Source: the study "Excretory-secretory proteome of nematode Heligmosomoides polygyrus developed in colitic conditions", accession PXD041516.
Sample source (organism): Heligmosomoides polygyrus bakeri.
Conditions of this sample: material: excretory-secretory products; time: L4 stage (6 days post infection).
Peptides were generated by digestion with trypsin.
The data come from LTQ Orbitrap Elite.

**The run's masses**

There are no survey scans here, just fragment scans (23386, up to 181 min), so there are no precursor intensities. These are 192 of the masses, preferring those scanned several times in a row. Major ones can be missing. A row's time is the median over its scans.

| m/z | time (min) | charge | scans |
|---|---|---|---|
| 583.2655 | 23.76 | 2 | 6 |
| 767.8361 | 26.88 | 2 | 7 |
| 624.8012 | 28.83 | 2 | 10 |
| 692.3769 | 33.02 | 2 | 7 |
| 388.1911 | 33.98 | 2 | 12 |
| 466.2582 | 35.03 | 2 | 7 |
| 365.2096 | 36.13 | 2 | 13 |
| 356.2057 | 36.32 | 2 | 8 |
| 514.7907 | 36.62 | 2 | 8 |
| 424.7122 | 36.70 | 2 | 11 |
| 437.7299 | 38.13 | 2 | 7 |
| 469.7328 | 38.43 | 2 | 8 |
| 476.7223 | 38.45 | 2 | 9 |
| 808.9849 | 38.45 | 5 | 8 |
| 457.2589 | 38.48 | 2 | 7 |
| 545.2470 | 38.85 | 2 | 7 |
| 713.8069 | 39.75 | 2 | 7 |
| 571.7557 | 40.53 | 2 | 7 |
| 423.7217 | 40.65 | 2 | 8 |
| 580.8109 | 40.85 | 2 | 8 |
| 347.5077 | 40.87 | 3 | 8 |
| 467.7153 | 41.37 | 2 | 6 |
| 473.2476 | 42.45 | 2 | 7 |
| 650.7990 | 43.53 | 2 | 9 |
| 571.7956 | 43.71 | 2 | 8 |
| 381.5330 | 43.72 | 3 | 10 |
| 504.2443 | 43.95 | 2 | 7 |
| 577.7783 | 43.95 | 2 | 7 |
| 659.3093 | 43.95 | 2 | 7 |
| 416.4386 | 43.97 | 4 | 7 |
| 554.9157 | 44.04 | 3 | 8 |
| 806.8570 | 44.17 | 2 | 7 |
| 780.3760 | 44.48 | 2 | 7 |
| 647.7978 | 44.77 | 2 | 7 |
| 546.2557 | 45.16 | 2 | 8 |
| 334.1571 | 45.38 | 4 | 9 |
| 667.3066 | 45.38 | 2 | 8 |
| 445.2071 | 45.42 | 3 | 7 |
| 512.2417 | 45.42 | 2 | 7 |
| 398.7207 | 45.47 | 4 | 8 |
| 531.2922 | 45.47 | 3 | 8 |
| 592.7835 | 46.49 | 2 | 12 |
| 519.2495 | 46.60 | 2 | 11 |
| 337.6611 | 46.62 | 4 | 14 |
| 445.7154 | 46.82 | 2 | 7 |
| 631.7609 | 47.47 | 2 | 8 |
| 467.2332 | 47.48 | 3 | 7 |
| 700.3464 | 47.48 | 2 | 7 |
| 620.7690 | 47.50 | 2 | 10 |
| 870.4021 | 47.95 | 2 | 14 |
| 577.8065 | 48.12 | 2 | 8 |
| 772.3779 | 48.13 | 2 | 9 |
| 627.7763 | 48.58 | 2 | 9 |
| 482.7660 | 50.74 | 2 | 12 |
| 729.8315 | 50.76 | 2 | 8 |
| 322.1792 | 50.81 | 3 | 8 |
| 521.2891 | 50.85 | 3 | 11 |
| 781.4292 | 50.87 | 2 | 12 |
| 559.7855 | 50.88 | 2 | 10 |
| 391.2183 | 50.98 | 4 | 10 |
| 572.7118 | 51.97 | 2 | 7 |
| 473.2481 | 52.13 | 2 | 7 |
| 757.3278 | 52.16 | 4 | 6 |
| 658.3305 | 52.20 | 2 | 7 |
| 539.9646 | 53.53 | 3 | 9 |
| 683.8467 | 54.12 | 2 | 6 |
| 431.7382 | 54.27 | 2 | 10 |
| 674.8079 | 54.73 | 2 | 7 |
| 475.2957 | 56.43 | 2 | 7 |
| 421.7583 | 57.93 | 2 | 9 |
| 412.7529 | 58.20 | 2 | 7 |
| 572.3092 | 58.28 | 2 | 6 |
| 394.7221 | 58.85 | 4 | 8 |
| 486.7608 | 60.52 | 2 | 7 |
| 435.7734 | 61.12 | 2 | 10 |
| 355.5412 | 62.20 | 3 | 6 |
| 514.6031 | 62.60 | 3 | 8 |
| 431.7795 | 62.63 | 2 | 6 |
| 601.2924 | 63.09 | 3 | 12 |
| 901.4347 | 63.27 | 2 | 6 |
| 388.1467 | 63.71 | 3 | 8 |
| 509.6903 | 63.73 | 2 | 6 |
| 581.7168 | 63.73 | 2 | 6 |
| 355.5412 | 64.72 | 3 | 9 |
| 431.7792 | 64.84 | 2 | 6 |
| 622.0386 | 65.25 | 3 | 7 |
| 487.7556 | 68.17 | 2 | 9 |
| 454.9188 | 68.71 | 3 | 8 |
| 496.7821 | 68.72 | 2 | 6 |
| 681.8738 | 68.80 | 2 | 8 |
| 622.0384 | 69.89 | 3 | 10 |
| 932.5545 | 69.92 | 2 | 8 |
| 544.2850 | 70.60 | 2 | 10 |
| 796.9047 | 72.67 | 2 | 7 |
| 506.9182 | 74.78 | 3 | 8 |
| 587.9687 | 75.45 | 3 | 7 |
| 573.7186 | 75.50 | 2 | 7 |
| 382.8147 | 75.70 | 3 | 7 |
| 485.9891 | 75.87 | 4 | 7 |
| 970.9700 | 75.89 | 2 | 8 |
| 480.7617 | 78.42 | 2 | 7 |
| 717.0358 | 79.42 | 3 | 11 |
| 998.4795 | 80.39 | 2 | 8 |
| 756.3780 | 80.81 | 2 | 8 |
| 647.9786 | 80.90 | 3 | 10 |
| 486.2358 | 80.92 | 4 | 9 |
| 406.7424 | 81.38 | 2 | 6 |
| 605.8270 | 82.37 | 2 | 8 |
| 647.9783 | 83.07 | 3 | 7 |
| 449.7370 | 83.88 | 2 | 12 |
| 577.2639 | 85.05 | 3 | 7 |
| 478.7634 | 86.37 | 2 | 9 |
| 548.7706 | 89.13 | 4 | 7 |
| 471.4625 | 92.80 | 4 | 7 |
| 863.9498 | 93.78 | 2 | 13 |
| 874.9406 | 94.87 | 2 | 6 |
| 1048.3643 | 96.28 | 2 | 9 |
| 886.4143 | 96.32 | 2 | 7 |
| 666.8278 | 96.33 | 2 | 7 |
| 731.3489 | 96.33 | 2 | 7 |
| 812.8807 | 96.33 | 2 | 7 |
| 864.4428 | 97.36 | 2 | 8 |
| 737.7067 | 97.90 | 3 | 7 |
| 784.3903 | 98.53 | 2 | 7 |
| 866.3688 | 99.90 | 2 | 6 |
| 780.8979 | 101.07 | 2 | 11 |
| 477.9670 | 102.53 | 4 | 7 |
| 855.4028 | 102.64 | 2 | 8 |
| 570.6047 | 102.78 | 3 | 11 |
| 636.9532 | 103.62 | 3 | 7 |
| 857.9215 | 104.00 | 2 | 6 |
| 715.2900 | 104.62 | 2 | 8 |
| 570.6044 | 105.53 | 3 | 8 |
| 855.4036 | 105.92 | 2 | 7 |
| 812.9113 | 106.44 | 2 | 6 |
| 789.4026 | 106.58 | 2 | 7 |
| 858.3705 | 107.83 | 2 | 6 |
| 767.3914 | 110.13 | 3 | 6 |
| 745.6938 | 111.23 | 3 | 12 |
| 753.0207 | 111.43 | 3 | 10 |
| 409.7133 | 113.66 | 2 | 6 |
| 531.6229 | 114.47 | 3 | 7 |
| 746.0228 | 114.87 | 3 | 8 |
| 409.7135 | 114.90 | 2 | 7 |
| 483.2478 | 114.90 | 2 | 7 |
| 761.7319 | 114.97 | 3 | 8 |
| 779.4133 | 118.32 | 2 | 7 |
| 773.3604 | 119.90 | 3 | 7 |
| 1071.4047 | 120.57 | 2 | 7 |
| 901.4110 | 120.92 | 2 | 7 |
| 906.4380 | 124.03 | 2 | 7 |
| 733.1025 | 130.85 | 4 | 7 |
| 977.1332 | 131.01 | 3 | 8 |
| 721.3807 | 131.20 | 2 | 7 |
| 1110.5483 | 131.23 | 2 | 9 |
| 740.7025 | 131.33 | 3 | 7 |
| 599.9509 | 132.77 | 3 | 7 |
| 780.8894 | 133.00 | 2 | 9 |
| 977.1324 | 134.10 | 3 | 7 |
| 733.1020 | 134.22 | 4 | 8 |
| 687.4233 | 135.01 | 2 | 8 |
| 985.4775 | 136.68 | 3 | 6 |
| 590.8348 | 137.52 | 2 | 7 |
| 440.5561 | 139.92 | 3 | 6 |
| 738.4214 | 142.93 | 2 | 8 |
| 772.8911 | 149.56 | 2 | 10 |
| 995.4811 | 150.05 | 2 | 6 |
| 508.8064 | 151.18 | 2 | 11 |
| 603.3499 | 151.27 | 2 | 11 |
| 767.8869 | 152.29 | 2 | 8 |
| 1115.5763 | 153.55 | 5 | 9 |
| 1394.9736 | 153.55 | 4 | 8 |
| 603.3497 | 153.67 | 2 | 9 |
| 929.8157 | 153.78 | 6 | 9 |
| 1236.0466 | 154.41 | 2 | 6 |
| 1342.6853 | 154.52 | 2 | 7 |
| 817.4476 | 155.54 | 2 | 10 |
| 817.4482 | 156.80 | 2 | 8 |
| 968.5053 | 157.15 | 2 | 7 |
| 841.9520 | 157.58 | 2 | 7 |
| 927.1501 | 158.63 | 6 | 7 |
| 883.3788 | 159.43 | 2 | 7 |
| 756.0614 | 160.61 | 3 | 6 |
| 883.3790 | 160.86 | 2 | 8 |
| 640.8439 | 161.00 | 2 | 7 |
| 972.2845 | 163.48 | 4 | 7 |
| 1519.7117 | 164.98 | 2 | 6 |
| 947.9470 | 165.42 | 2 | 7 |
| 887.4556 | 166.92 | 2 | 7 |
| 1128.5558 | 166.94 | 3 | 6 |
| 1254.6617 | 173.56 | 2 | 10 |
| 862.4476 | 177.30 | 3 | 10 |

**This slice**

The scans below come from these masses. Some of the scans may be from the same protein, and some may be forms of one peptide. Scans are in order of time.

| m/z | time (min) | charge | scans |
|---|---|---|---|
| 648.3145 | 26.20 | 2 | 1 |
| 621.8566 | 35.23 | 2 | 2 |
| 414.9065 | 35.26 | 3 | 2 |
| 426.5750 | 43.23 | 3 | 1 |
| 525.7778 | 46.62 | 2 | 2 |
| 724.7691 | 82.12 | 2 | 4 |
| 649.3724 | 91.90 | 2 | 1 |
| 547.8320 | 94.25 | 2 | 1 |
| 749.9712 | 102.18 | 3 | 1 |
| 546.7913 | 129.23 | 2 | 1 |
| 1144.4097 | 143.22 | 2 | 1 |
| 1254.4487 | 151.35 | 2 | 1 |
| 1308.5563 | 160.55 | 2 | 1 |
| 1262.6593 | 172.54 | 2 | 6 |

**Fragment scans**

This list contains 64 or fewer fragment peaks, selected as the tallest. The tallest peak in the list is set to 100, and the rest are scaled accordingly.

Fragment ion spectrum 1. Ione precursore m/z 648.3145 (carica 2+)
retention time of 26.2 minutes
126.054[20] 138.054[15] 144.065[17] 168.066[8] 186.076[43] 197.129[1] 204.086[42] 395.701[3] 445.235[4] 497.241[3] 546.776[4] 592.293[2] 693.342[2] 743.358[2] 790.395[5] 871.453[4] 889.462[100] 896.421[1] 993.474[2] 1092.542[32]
ID: VPTGSATEK, carrying O-linked sugar of composition HexNAc2 (+406.159 Da) at an undetermined site
Confidence in the match: fairly confident, 90%
Alternative assignments: n/a
What each peak is: 592.293 = y6+, 693.342 = y7+ +T, 790.395 = y8+ +P, 395.701 = y8++, 197.129 = b2+ +VP, 743.358 = b8+, 138.054 = ox HexNAc fragment, 144.065 = ox HexNAc fragment, 168.066 = ox HexNAc-2H2O, 186.076 = ox HexNAc-H2O, 204.086 = ox HexNAc, 445.235 = Y0++, 546.776 = Y1++, 889.462 = Y0+, 1092.542 = Y1+

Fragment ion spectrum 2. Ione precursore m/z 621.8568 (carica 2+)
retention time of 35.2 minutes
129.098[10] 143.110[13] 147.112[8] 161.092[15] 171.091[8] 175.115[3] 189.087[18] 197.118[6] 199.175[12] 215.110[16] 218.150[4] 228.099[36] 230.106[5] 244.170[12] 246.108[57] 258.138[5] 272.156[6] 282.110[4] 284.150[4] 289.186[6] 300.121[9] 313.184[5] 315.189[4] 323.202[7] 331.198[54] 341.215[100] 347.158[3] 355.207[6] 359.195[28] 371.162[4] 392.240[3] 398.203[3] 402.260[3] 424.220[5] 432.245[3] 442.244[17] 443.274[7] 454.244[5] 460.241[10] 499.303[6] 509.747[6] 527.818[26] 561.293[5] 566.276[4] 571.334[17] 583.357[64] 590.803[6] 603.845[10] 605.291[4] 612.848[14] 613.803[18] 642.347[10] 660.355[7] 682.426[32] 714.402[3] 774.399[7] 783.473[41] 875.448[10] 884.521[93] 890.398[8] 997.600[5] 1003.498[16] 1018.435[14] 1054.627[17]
ID: TSGITTVGGKPPK
Confidence in the match: confident, 99%
Alternative assignments: n/a
What each peak is: 147.112 = y1+ +K, 341.215 = y3+ +PP, 583.357 = y6+ +GGK, 682.426 = y7+ +V, 783.473 = y8+ +T, 392.240 = y8++, 884.521 = y9+ +T, 997.600 = y10+ +I, 499.303 = y10++, 1054.627 = y11+ +G, 527.818 = y11++, 571.334 = y12++ +S, 189.087 = b2+ +TS, 246.108 = b3+ +G, 359.195 = b4+ +I, 460.241 = b5+ +T, 561.293 = b6+ +T, 660.355 = b7+ +V, 774.399 = b9+ +GG, 228.099 = b3-H2O+, 642.347 = b7-H2O+, 161.092 = a2+, 331.198 = a4+, 432.245 = a5+, 612.848 = p-H2O++

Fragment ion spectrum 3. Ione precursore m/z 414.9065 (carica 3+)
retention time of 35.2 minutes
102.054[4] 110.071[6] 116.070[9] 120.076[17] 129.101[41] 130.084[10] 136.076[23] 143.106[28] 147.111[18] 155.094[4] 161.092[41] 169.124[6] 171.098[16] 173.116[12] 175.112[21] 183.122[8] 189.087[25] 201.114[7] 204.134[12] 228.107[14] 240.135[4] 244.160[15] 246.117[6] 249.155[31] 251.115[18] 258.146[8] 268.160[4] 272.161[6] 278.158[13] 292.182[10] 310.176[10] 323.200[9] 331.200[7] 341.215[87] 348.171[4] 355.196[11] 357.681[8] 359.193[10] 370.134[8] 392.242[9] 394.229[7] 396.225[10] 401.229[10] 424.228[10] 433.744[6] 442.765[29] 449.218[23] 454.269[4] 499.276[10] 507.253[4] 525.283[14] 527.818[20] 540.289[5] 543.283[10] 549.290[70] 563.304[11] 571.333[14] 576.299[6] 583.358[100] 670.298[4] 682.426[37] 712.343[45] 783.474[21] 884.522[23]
Same neutral mass as scan 2, in a different charge state and at about the same time. Shared peaks include that scan's y3+, y6+, y7+, y8+, y8++, y9+, y11++ and y12++.
ID: TSGITTVGGKPPK
Confidence in the match: confident, 99%
Alternative assignments: n/a
What each peak is: 147.111 = y1+ +K, 341.215 = y3+ +PP, 583.358 = y6+ +GGK, 292.182 = y6++, 682.426 = y7+ +V, 783.474 = y8+ +T, 392.242 = y8++, 884.522 = y9+ +T, 442.765 = y9++, 527.818 = y11++ +GI, 571.333 = y12++ +S, 189.087 = b2+ +TS, 359.193 = b4+ +GI, 129.101 = y1-H2O+, 543.283 = b6-H2O+, 540.289 = b12-NH3++, 161.092 = a2+, 331.200 = a4+, 240.135 = int(SGI-H2O), 258.146 = int(SGI), 272.161 = int(GIT)

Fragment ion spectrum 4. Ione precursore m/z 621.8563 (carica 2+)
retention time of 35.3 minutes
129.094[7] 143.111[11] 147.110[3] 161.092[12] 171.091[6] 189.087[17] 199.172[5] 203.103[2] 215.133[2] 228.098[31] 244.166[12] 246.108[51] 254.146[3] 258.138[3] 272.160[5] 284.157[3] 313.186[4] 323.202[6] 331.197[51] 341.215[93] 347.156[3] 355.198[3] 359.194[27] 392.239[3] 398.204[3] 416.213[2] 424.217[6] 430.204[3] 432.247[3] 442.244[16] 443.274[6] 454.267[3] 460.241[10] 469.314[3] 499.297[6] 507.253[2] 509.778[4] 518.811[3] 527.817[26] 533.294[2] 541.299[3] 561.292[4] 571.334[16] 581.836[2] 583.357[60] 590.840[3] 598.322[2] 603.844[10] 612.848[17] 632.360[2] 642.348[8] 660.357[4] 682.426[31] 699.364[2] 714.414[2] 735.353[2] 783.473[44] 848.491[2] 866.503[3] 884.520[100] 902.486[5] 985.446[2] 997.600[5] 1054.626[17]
The same neutral mass as scan 3, at another charge and at about the same time. The peaks in common include that scan's y3+, y6+, y7+, y8+, y8++, y9+, y11++ and y12++.
ID: TSGITTVGGKPPK
Confidence in the match: confident, 99%
Alternative assignments: n/a
What each peak is: 244.166 = y2+ +PK, 341.215 = y3+ +P, 469.314 = y4+ +K, 583.357 = y6+ +GG, 682.426 = y7+ +V, 783.473 = y8+ +T, 392.239 = y8++, 884.520 = y9+ +T, 997.600 = y10+ +I, 1054.626 = y11+ +G, 527.817 = y11++, 571.334 = y12++ +S, 189.087 = b2+ +TS, 246.108 = b3+ +G, 359.194 = b4+ +I, 460.241 = b5+ +T, 561.292 = b6+ +T, 660.357 = b7+ +V, 902.486 = b10+ +GGK, 866.503 = y9-H2O+, 518.811 = y11-H2O++, 228.098 = b3-H2O+, 642.348 = b7-H2O+, 699.364 = b8-H2O+, 161.092 = a2+, 331.197 = a4+, 432.247 = a5+, 533.294 = a6+, 632.360 = a7+, 612.848 = p-H2O++, 203.103 = int(TT), 272.160 = int(GIT)

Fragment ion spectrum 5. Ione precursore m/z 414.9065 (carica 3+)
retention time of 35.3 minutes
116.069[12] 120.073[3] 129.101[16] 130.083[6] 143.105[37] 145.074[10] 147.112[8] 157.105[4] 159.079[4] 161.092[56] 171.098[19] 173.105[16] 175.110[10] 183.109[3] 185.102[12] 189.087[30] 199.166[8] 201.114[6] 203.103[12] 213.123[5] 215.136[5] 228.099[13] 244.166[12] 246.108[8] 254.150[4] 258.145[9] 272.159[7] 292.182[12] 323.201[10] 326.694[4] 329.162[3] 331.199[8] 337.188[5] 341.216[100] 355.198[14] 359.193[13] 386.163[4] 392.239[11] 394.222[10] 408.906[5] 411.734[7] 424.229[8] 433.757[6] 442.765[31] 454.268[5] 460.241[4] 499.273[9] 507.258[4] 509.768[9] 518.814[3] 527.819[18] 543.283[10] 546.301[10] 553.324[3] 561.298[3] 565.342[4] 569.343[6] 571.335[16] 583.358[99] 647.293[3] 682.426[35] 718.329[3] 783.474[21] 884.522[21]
The same precursor as scan 3 and at about the same time. Recurring here: that scan's y6++, y7+, y8+, y8++, y9+, y9++, y11++ and y12++.
ID: TSGITTVGGKPPK
Confidence in the match: confident, 99%
Alternative assignments: n/a
What each peak is: 147.112 = y1+ +K, 244.166 = y2+ +P, 341.216 = y3+ +P, 583.358 = y6+ +GGK, 292.182 = y6++, 682.426 = y7+ +V, 783.474 = y8+ +T, 392.239 = y8++, 884.522 = y9+ +T, 442.765 = y9++, 527.819 = y11++ +GI, 571.335 = y12++ +S, 189.087 = b2+ +TS, 246.108 = b3+ +G, 359.193 = b4+ +I, 460.241 = b5+ +T, 129.101 = y1-H2O+, 433.757 = y9-H2O++, 518.814 = y11-H2O++, 228.099 = b3-H2O+, 543.283 = b6-H2O+, 161.092 = a2+, 331.199 = a4+, 408.906 = p-H2O+++, 175.110 = int(TT-CO), 203.103 = int(TT), 254.150 = int(GIT-H2O), 258.145 = int(SGI), 272.159 = int(GIT)

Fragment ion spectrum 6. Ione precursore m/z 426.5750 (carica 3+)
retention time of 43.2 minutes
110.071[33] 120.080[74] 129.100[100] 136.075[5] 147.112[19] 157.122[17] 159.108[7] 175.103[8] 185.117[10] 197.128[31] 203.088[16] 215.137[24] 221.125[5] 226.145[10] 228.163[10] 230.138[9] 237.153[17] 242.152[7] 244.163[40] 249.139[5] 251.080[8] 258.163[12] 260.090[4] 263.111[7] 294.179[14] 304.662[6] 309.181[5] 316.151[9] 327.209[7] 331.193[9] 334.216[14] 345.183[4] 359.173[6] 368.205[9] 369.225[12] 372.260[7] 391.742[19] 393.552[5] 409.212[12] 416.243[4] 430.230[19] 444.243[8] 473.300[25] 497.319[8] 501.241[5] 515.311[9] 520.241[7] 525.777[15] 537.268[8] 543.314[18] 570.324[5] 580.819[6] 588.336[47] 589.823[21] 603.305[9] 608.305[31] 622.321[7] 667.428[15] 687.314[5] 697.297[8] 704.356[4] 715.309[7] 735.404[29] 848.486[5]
ID: VKSDIFDTKPK
Confidence in the match: confident, 99%
Alternative assignments: n/a
What each peak is: 147.112 = y1+ +K, 244.163 = y2+ +P, 372.260 = y3+ +K, 237.153 = y4++ +T, 588.336 = y5+ +D, 735.404 = y6+ +F, 368.205 = y6++, 848.486 = y7+ +I, 525.777 = y9++ +SD, 589.823 = y10++ +K, 393.552 = y10+++, 430.230 = b4+, 543.314 = b5+ +I, 129.100 = y1-H2O+, 570.324 = y5-H2O+, 580.819 = y10-H2O++, 316.151 = int(SDI), 444.243 = int(KSDI), 120.080 = Imm-F

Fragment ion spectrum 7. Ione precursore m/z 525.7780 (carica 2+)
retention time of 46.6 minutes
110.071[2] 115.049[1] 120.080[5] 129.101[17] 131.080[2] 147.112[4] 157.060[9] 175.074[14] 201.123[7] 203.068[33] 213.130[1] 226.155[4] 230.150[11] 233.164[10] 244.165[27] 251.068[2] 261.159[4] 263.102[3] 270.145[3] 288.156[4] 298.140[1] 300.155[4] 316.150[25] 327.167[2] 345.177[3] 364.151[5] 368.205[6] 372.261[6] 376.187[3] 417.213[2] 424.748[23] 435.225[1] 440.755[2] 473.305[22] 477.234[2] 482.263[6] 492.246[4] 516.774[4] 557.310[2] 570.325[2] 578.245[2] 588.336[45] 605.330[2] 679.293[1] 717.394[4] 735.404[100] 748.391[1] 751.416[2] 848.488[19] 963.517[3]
Against scan 6, the neutral mass is about 227.16 Da lighter. Shared peaks include scan 6's y1+, y2+, y3+, y5+, y6+, y6++ and y7+. Shifted by that mass: that scan's b4+ to 203.068 (b2+ here), b5+ to 316.150 (b3+ here).
ID: SDIFDTKPK
Confidence in the match: confident, 99%
Alternative assignments: n/a
What each peak is: 147.112 = y1+ +K, 244.165 = y2+ +P, 372.261 = y3+ +K, 473.305 = y4+ +T, 588.336 = y5+ +D, 735.404 = y6+ +F, 368.205 = y6++, 848.488 = y7+ +I, 424.748 = y7++, 963.517 = y8+ +D, 482.263 = y8++, 203.068 = b2+ +SD, 316.150 = b3+ +I, 578.245 = b5+ +FD, 679.293 = b6+ +T, 129.101 = y1-H2O+, 226.155 = y2-H2O+, 570.325 = y5-H2O+, 717.394 = y6-H2O+, 298.140 = b3-H2O+, 175.074 = a2+, 288.156 = a3+, 516.774 = p-H2O++, 230.150 = int(TK), 233.164 = int(IF-CO), 261.159 = int(IF), 263.102 = int(FD), 327.167 = int(DTK-H2O), 345.177 = int(DTK), 364.151 = int(FDT), 376.187 = int(DIF), 477.234 = int(IFDT), 492.246 = int(FDTK), 120.080 = Imm-F

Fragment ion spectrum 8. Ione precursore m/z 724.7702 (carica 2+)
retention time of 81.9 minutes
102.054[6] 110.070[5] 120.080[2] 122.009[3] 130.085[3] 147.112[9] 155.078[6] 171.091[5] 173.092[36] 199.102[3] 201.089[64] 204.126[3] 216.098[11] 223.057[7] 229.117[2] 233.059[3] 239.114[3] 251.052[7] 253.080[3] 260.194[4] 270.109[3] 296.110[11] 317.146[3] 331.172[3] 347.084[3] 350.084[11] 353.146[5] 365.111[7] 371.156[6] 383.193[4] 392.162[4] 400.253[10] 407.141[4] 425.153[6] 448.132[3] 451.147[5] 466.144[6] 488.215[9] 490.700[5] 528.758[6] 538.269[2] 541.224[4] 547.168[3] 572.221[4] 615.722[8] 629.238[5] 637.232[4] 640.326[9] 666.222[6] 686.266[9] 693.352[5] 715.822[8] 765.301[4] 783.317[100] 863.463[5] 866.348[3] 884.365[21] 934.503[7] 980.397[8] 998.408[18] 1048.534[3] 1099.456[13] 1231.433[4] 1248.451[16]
ID: AEC(+45.99)TNTPGGFEC(+45.99)K
Confidence in the match: confident, 99%
Alternative assignments: n/a
What each peak is: 147.112 = y1+ +K, 296.110 = y2+ +C(+45.99), 425.153 = y3+ +E, 572.221 = y4+ +F, 629.238 = y5+ +G, 686.266 = y6+ +G, 783.317 = y7+ +P, 392.162 = y7++, 884.365 = y8+ +T, 998.408 = y9+ +N, 1099.456 = y10+ +T, 1248.451 = y11+ +C(+45.99), 201.089 = b2+ +AE, 350.084 = b3+ +C(+45.99), 666.222 = b6+ +TNT, 130.085 = y1-NH3+, 407.141 = y3-H2O+, 765.301 = y7-H2O+, 866.348 = y8-H2O+, 980.397 = y9-H2O+, 490.700 = y9-H2O++, 541.224 = y10-H2O++, 1231.433 = y11-NH3+, 615.722 = y11-H2O++, 547.168 = b5-H2O+, 173.092 = a2+, 216.098 = int(TN), 223.057 = int(C(+45.99)T-CO), 251.052 = int(C(+45.99)T), 317.146 = int(TNT), 466.144 = int(C(+45.99)TNT), 488.215 = int(PGGFE), 102.054 = Imm-E, 120.080 = Imm-F

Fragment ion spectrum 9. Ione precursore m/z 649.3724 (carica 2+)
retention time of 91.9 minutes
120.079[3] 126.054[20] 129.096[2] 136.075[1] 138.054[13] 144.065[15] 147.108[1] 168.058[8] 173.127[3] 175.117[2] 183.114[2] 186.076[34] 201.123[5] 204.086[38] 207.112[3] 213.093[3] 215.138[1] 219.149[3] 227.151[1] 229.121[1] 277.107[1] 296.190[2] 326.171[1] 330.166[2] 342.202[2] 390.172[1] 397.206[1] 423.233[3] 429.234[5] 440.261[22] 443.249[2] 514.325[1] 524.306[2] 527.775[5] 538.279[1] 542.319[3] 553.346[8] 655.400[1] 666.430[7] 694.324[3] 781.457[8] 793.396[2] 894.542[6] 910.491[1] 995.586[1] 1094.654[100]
ID: VT(+203.08)LDIIPPAR
Confidence in the match: fairly confident, 90%
Alternative assignments: n/a
What each peak is: 175.117 = y1+ +R, 440.261 = y4+ +PPA, 553.346 = y5+ +I, 666.430 = y6+ +I, 781.457 = y7+ +D, 894.542 = y8+ +L, 995.586 = y9+ +T, 201.123 = b2+ +VT, 429.234 = b4+ +LD, 542.319 = b5+ +I, 655.400 = b6+ +I, 423.233 = y4-NH3+, 183.114 = b2-H2O+, 524.306 = b5-H2O+, 173.127 = a2+, 514.325 = a5+, 138.054 = ox HexNAc fragment, 144.065 = ox HexNAc fragment, 186.076 = ox HexNAc-H2O, 204.086 = ox HexNAc, 1094.654 = Y0+, 215.138 = int(TL), 330.166 = int(TLD), 342.202 = int(LDI), 443.249 = int(TLDI)

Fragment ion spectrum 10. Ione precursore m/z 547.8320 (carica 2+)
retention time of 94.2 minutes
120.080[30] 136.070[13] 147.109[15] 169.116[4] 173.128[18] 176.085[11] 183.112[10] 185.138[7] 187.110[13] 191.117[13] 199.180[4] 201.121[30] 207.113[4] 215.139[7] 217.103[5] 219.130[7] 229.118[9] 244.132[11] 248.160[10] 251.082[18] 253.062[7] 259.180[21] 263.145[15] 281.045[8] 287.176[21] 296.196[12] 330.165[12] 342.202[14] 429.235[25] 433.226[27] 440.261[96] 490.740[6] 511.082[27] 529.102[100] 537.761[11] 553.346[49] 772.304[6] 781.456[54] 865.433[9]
ID: VTLDIIPPAR
Confidence in the match: confident, 99%
Alternative assignments: n/a
What each peak is: 440.261 = y4+, 553.346 = y5+ +I, 781.456 = y7+ +DI, 201.121 = b2+ +VT, 429.235 = b4+ +LD, 183.112 = b2-H2O+, 296.196 = b3-H2O+, 173.128 = a2+, 330.165 = int(TLD), 342.202 = int(LDI)

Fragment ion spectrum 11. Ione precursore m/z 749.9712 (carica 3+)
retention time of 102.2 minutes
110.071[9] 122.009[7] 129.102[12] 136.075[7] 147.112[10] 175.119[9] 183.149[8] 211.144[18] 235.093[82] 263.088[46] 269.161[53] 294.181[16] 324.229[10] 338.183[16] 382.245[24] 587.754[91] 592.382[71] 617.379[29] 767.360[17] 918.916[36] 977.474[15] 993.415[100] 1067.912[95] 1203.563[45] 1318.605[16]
ID: IC(+45.99)C(+45.99)STDSKDPEC(+45.99)QGLHVFK
Confidence in the match: confident, 99%
Alternative assignments: n/a
What each peak is: 147.112 = y1+ +K, 294.181 = y2+ +F, 977.474 = y8+, 1203.563 = y10+ +PE, 767.360 = y13++ +SKD, 918.916 = y16++ +STD, 993.415 = y17++ +C(+45.99), 1067.912 = y18++ +C(+45.99), 263.088 = b2+ +IC(+45.99), 129.102 = y1-H2O+, 235.093 = a2+, 110.071 = Imm-H

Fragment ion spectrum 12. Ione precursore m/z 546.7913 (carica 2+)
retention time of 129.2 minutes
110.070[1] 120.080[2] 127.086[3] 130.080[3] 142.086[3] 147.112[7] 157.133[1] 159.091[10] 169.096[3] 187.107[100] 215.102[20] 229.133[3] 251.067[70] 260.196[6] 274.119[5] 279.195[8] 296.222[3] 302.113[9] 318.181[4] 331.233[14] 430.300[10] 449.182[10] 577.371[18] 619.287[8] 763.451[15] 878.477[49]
ID: DVDWFVALK
Confidence in the match: confident, 99%
Alternative assignments: n/a
What each peak is: 147.112 = y1+ +K, 260.196 = y2+ +L, 331.233 = y3+ +A, 430.300 = y4+ +V, 577.371 = y5+ +F, 763.451 = y6+ +W, 878.477 = y7+ +D, 215.102 = b2+ +DV, 187.107 = a2+, 274.119 = int(DW-CO), 302.113 = int(DW), 318.181 = int(FVA), 449.182 = int(DWF), 120.080 = Imm-F, 159.091 = Imm-W

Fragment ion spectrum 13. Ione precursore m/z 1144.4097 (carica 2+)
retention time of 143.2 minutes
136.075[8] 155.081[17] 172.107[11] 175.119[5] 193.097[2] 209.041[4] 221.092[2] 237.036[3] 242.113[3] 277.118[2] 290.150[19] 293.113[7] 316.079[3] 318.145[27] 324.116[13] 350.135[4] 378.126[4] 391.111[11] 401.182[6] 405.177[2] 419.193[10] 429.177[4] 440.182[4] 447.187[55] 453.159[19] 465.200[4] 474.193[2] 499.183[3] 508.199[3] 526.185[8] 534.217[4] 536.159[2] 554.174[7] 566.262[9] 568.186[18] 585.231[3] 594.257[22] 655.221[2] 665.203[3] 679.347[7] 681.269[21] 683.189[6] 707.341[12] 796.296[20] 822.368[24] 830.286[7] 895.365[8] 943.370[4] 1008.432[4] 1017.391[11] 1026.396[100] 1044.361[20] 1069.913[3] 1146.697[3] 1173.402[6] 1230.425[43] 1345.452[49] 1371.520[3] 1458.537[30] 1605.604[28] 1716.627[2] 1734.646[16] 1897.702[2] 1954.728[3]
ID: C(+45.99)SPGYEFLDGEC(+45.99)VDIDEC(+45.99)R
Confidence in the match: confident, 99%
Alternative assignments: n/a
What each peak is: 175.119 = y1+ +R, 324.116 = y2+ +C(+45.99), 453.159 = y3+ +E, 568.186 = y4+ +D, 681.269 = y5+ +I, 796.296 = y6+ +D, 895.365 = y7+ +V, 1044.361 = y8+ +C(+45.99), 1173.402 = y9+ +E, 1230.425 = y10+ +G, 1345.452 = y11+ +D, 1458.537 = y12+ +L, 1605.604 = y13+ +F, 1734.646 = y14+ +E, 1897.702 = y15+ +Y, 1954.728 = y16+ +G, 1026.396 = y17++ +P, 1069.913 = y18++ +S, 237.036 = b2+ +C(+45.99)S, 391.111 = b4+ +PG, 554.174 = b5+ +Y, 830.286 = b7+ +EF, 943.370 = b8+ +L, 1716.627 = y14-H2O+, 1017.391 = y17-H2O++, 316.079 = b3-H2O+, 536.159 = b5-H2O+, 665.203 = b6-H2O+, 209.041 = a2+, 155.081 = int(PG), 193.097 = int(GY-CO), 221.092 = int(GY), 242.113 = int(SPG), 277.118 = int(EF), 293.113 = int(YE), 318.145 = int(PGY), 350.135 = int(GYE), 405.177 = int(SPGY), 440.182 = int(YEF), 447.187 = int(PGYE), 594.257 = int(PGYEF), 707.341 = int(PGYEFL), 136.075 = Imm-Y

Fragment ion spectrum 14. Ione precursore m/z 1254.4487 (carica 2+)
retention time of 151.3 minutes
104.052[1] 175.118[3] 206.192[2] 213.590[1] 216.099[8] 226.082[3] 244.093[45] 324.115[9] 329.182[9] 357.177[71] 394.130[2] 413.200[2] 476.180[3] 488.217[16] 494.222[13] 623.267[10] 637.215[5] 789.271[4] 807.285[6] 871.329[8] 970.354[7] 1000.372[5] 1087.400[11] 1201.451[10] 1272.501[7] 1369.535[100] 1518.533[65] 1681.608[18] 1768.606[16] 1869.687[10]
ID: NELMC(+45.99)TSYC(+45.99)PANSEC(+45.99)VEGIC(+45.99)R at M+2
Confidence in the match: confident, 99%
Alternative assignments: n/a
What each peak is: 175.118 = y1+ +R, 324.115 = y2+ +C(+45.99), 494.222 = y4+ +GI, 623.267 = y5+ +E, 871.329 = y7+ +C(+45.99)V, 1000.372 = y8+ +E, 1087.400 = y9+ +S, 1201.451 = y10+ +N, 1272.501 = y11+ +A, 1369.535 = y12+ +P, 1518.533 = y13+ +C(+45.99), 1681.608 = y14+ +Y, 1768.606 = y15+ +S, 1869.687 = y16+ +T, 244.093 = b2+ +NE, 357.177 = b3+ +L, 488.217 = b4+ +M, 637.215 = b5+ +C(+45.99), 226.082 = b2-H2O+, 807.285 = b7-H2O+, 970.354 = b8-H2O+, 216.099 = a2+, 329.182 = a3+, 394.130 = int(LMC(+45.99)), 104.052 = Imm-M

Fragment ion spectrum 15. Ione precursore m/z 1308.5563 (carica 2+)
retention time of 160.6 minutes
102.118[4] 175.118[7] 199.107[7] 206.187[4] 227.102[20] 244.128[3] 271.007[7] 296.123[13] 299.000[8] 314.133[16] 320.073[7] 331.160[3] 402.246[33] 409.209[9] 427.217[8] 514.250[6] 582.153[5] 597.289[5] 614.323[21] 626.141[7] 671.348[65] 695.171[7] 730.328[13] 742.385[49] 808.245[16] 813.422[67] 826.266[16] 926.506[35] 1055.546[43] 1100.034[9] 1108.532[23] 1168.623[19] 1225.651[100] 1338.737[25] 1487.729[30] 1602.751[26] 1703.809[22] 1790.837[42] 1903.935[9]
ID: C(+45.99)C(+45.99)TPESLSTDC(+45.99)IGLEIAAGPDGGLR
Confidence in the match: confident, 99%
Alternative assignments: n/a
What each peak is: 175.118 = y1+ +R, 402.246 = y4+ +GGL, 614.323 = y6+ +PD, 671.348 = y7+ +G, 742.385 = y8+ +A, 813.422 = y9+ +A, 926.506 = y10+ +I, 1055.546 = y11+ +E, 1168.623 = y12+ +L, 1225.651 = y13+ +G, 1338.737 = y14+ +I, 1487.729 = y15+ +C(+45.99), 1602.751 = y16+ +D, 1703.809 = y17+ +T, 1790.837 = y18+ +S, 1903.935 = y19+ +L, 299.000 = b2+ +C(+45.99)C(+45.99), 626.141 = b5+ +TPE, 826.266 = b7+ +SL, 597.289 = y6-NH3+, 1100.034 = y22-H2O++, 695.171 = b6-H2O+, 808.245 = b7-H2O+, 271.007 = a2+, 199.107 = int(TP), 227.102 = int(PE), 296.123 = int(PES-H2O), 314.133 = int(PES), 427.217 = int(PESL), 514.250 = int(PESLS)

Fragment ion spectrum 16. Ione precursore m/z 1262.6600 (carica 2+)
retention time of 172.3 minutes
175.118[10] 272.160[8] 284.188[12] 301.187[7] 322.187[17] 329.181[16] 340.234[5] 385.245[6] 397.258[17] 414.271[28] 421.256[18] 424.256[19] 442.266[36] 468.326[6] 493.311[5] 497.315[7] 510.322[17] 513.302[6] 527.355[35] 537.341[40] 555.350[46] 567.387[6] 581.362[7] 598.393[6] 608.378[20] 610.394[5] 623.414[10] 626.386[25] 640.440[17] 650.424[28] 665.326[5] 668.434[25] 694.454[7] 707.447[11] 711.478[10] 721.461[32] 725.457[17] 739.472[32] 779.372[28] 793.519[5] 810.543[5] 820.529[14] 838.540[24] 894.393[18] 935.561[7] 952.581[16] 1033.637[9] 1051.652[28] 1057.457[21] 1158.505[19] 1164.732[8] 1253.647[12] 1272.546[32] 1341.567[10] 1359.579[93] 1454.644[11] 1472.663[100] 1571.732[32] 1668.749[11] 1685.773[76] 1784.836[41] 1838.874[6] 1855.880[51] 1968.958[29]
ID: no confident match
A peptide near this m/z would explain some peaks: LGTGLLLAVNVLSNTYDNEDVFR (2+), giving 175.118 = y1+, 272.160 = b3+, 322.187 = y2+, 329.181 = b4+, 421.256 = y3+, 442.266 = b5+, 555.350 = b6+, 665.326 = y5+, 668.434 = b7+, 739.472 = b8+, 779.372 = y6+, 838.540 = b9+, 894.393 = y7+, 952.581 = b10+, 1051.652 = b11+, 1057.457 = y8+, 1158.505 = y9+, 1164.732 = b12+, 1272.546 = y10+, 1359.579 = y11+, 1472.663 = y12+, 1571.732 = y13+, 1685.773 = y14+, 1784.836 = y15+, 1855.880 = y16+, 1968.958 = y17+

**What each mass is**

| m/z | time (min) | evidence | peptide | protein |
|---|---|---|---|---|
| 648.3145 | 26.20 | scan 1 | VPTGSATEK plus O-linked sugar of composition HexNAc2 (+406.159 Da), site not determined | EGF-like domain-containing protein (A0A3P7Z4N2) |
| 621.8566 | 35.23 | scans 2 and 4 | TSGITTVGGKPPK | EGF-like domain-containing protein (A0A3P7Z4N2) |
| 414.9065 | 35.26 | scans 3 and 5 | TSGITTVGGKPPK | EGF-like domain-containing protein (A0A3P7Z4N2) |
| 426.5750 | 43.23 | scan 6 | VKSDIFDTKPK | EGF-like domain-containing protein (A0A3P7Z4N2) |
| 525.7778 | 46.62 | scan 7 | SDIFDTKPK | EGF-like domain-containing protein (A0A3P7Z4N2) |
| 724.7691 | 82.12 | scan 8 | AEC(+45.99)TNTPGGFEC(+45.99)K | EGF-like domain-containing protein (A0A3P7Z4N2) |
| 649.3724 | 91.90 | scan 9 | VT(+203.08)LDIIPPAR | EGF-like domain-containing protein (A0A3P7Z4N2) |
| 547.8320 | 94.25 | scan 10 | VTLDIIPPAR | EGF-like domain-containing protein (A0A3P7Z4N2) |
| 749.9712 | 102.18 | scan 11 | IC(+45.99)C(+45.99)STDSKDPEC(+45.99)QGLHVFK | EGF-like domain-containing protein (A0A3P7Z4N2) |
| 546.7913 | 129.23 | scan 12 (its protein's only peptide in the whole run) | DVDWFVALK | Deoxyribonuclease II (A0A183FJ39) (rests on one peptide) |
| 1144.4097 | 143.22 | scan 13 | C(+45.99)SPGYEFLDGEC(+45.99)VDIDEC(+45.99)R | EGF-like domain-containing protein (A0A3P7Z4N2) |
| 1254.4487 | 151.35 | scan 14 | NELMC(+45.99)TSYC(+45.99)PANSEC(+45.99)VEGIC(+45.99)R at M+2 | EGF-like domain-containing protein (A0A3P7Z4N2) |
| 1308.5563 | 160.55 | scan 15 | C(+45.99)C(+45.99)TPESLSTDC(+45.99)IGLEIAAGPDGGLR | EGF-like domain-containing protein (A0A3P7Z4N2) |
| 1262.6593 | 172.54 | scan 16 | no label | - |

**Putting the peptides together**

- Scans 1, 2, 3, 4, 5, 6, 7, 8, 9, 10, 11, 13, 14 and 15: 10 peptides of EGF-like domain-containing protein (HPBE_LOCUS13055, A0A3P7Z4N2). These scans cover residues 239-257, 266-278, 643-661, 718-738, 779-803, 849-859, 876-885, 1060-1072 and 1362-1370 of its 1462 residues.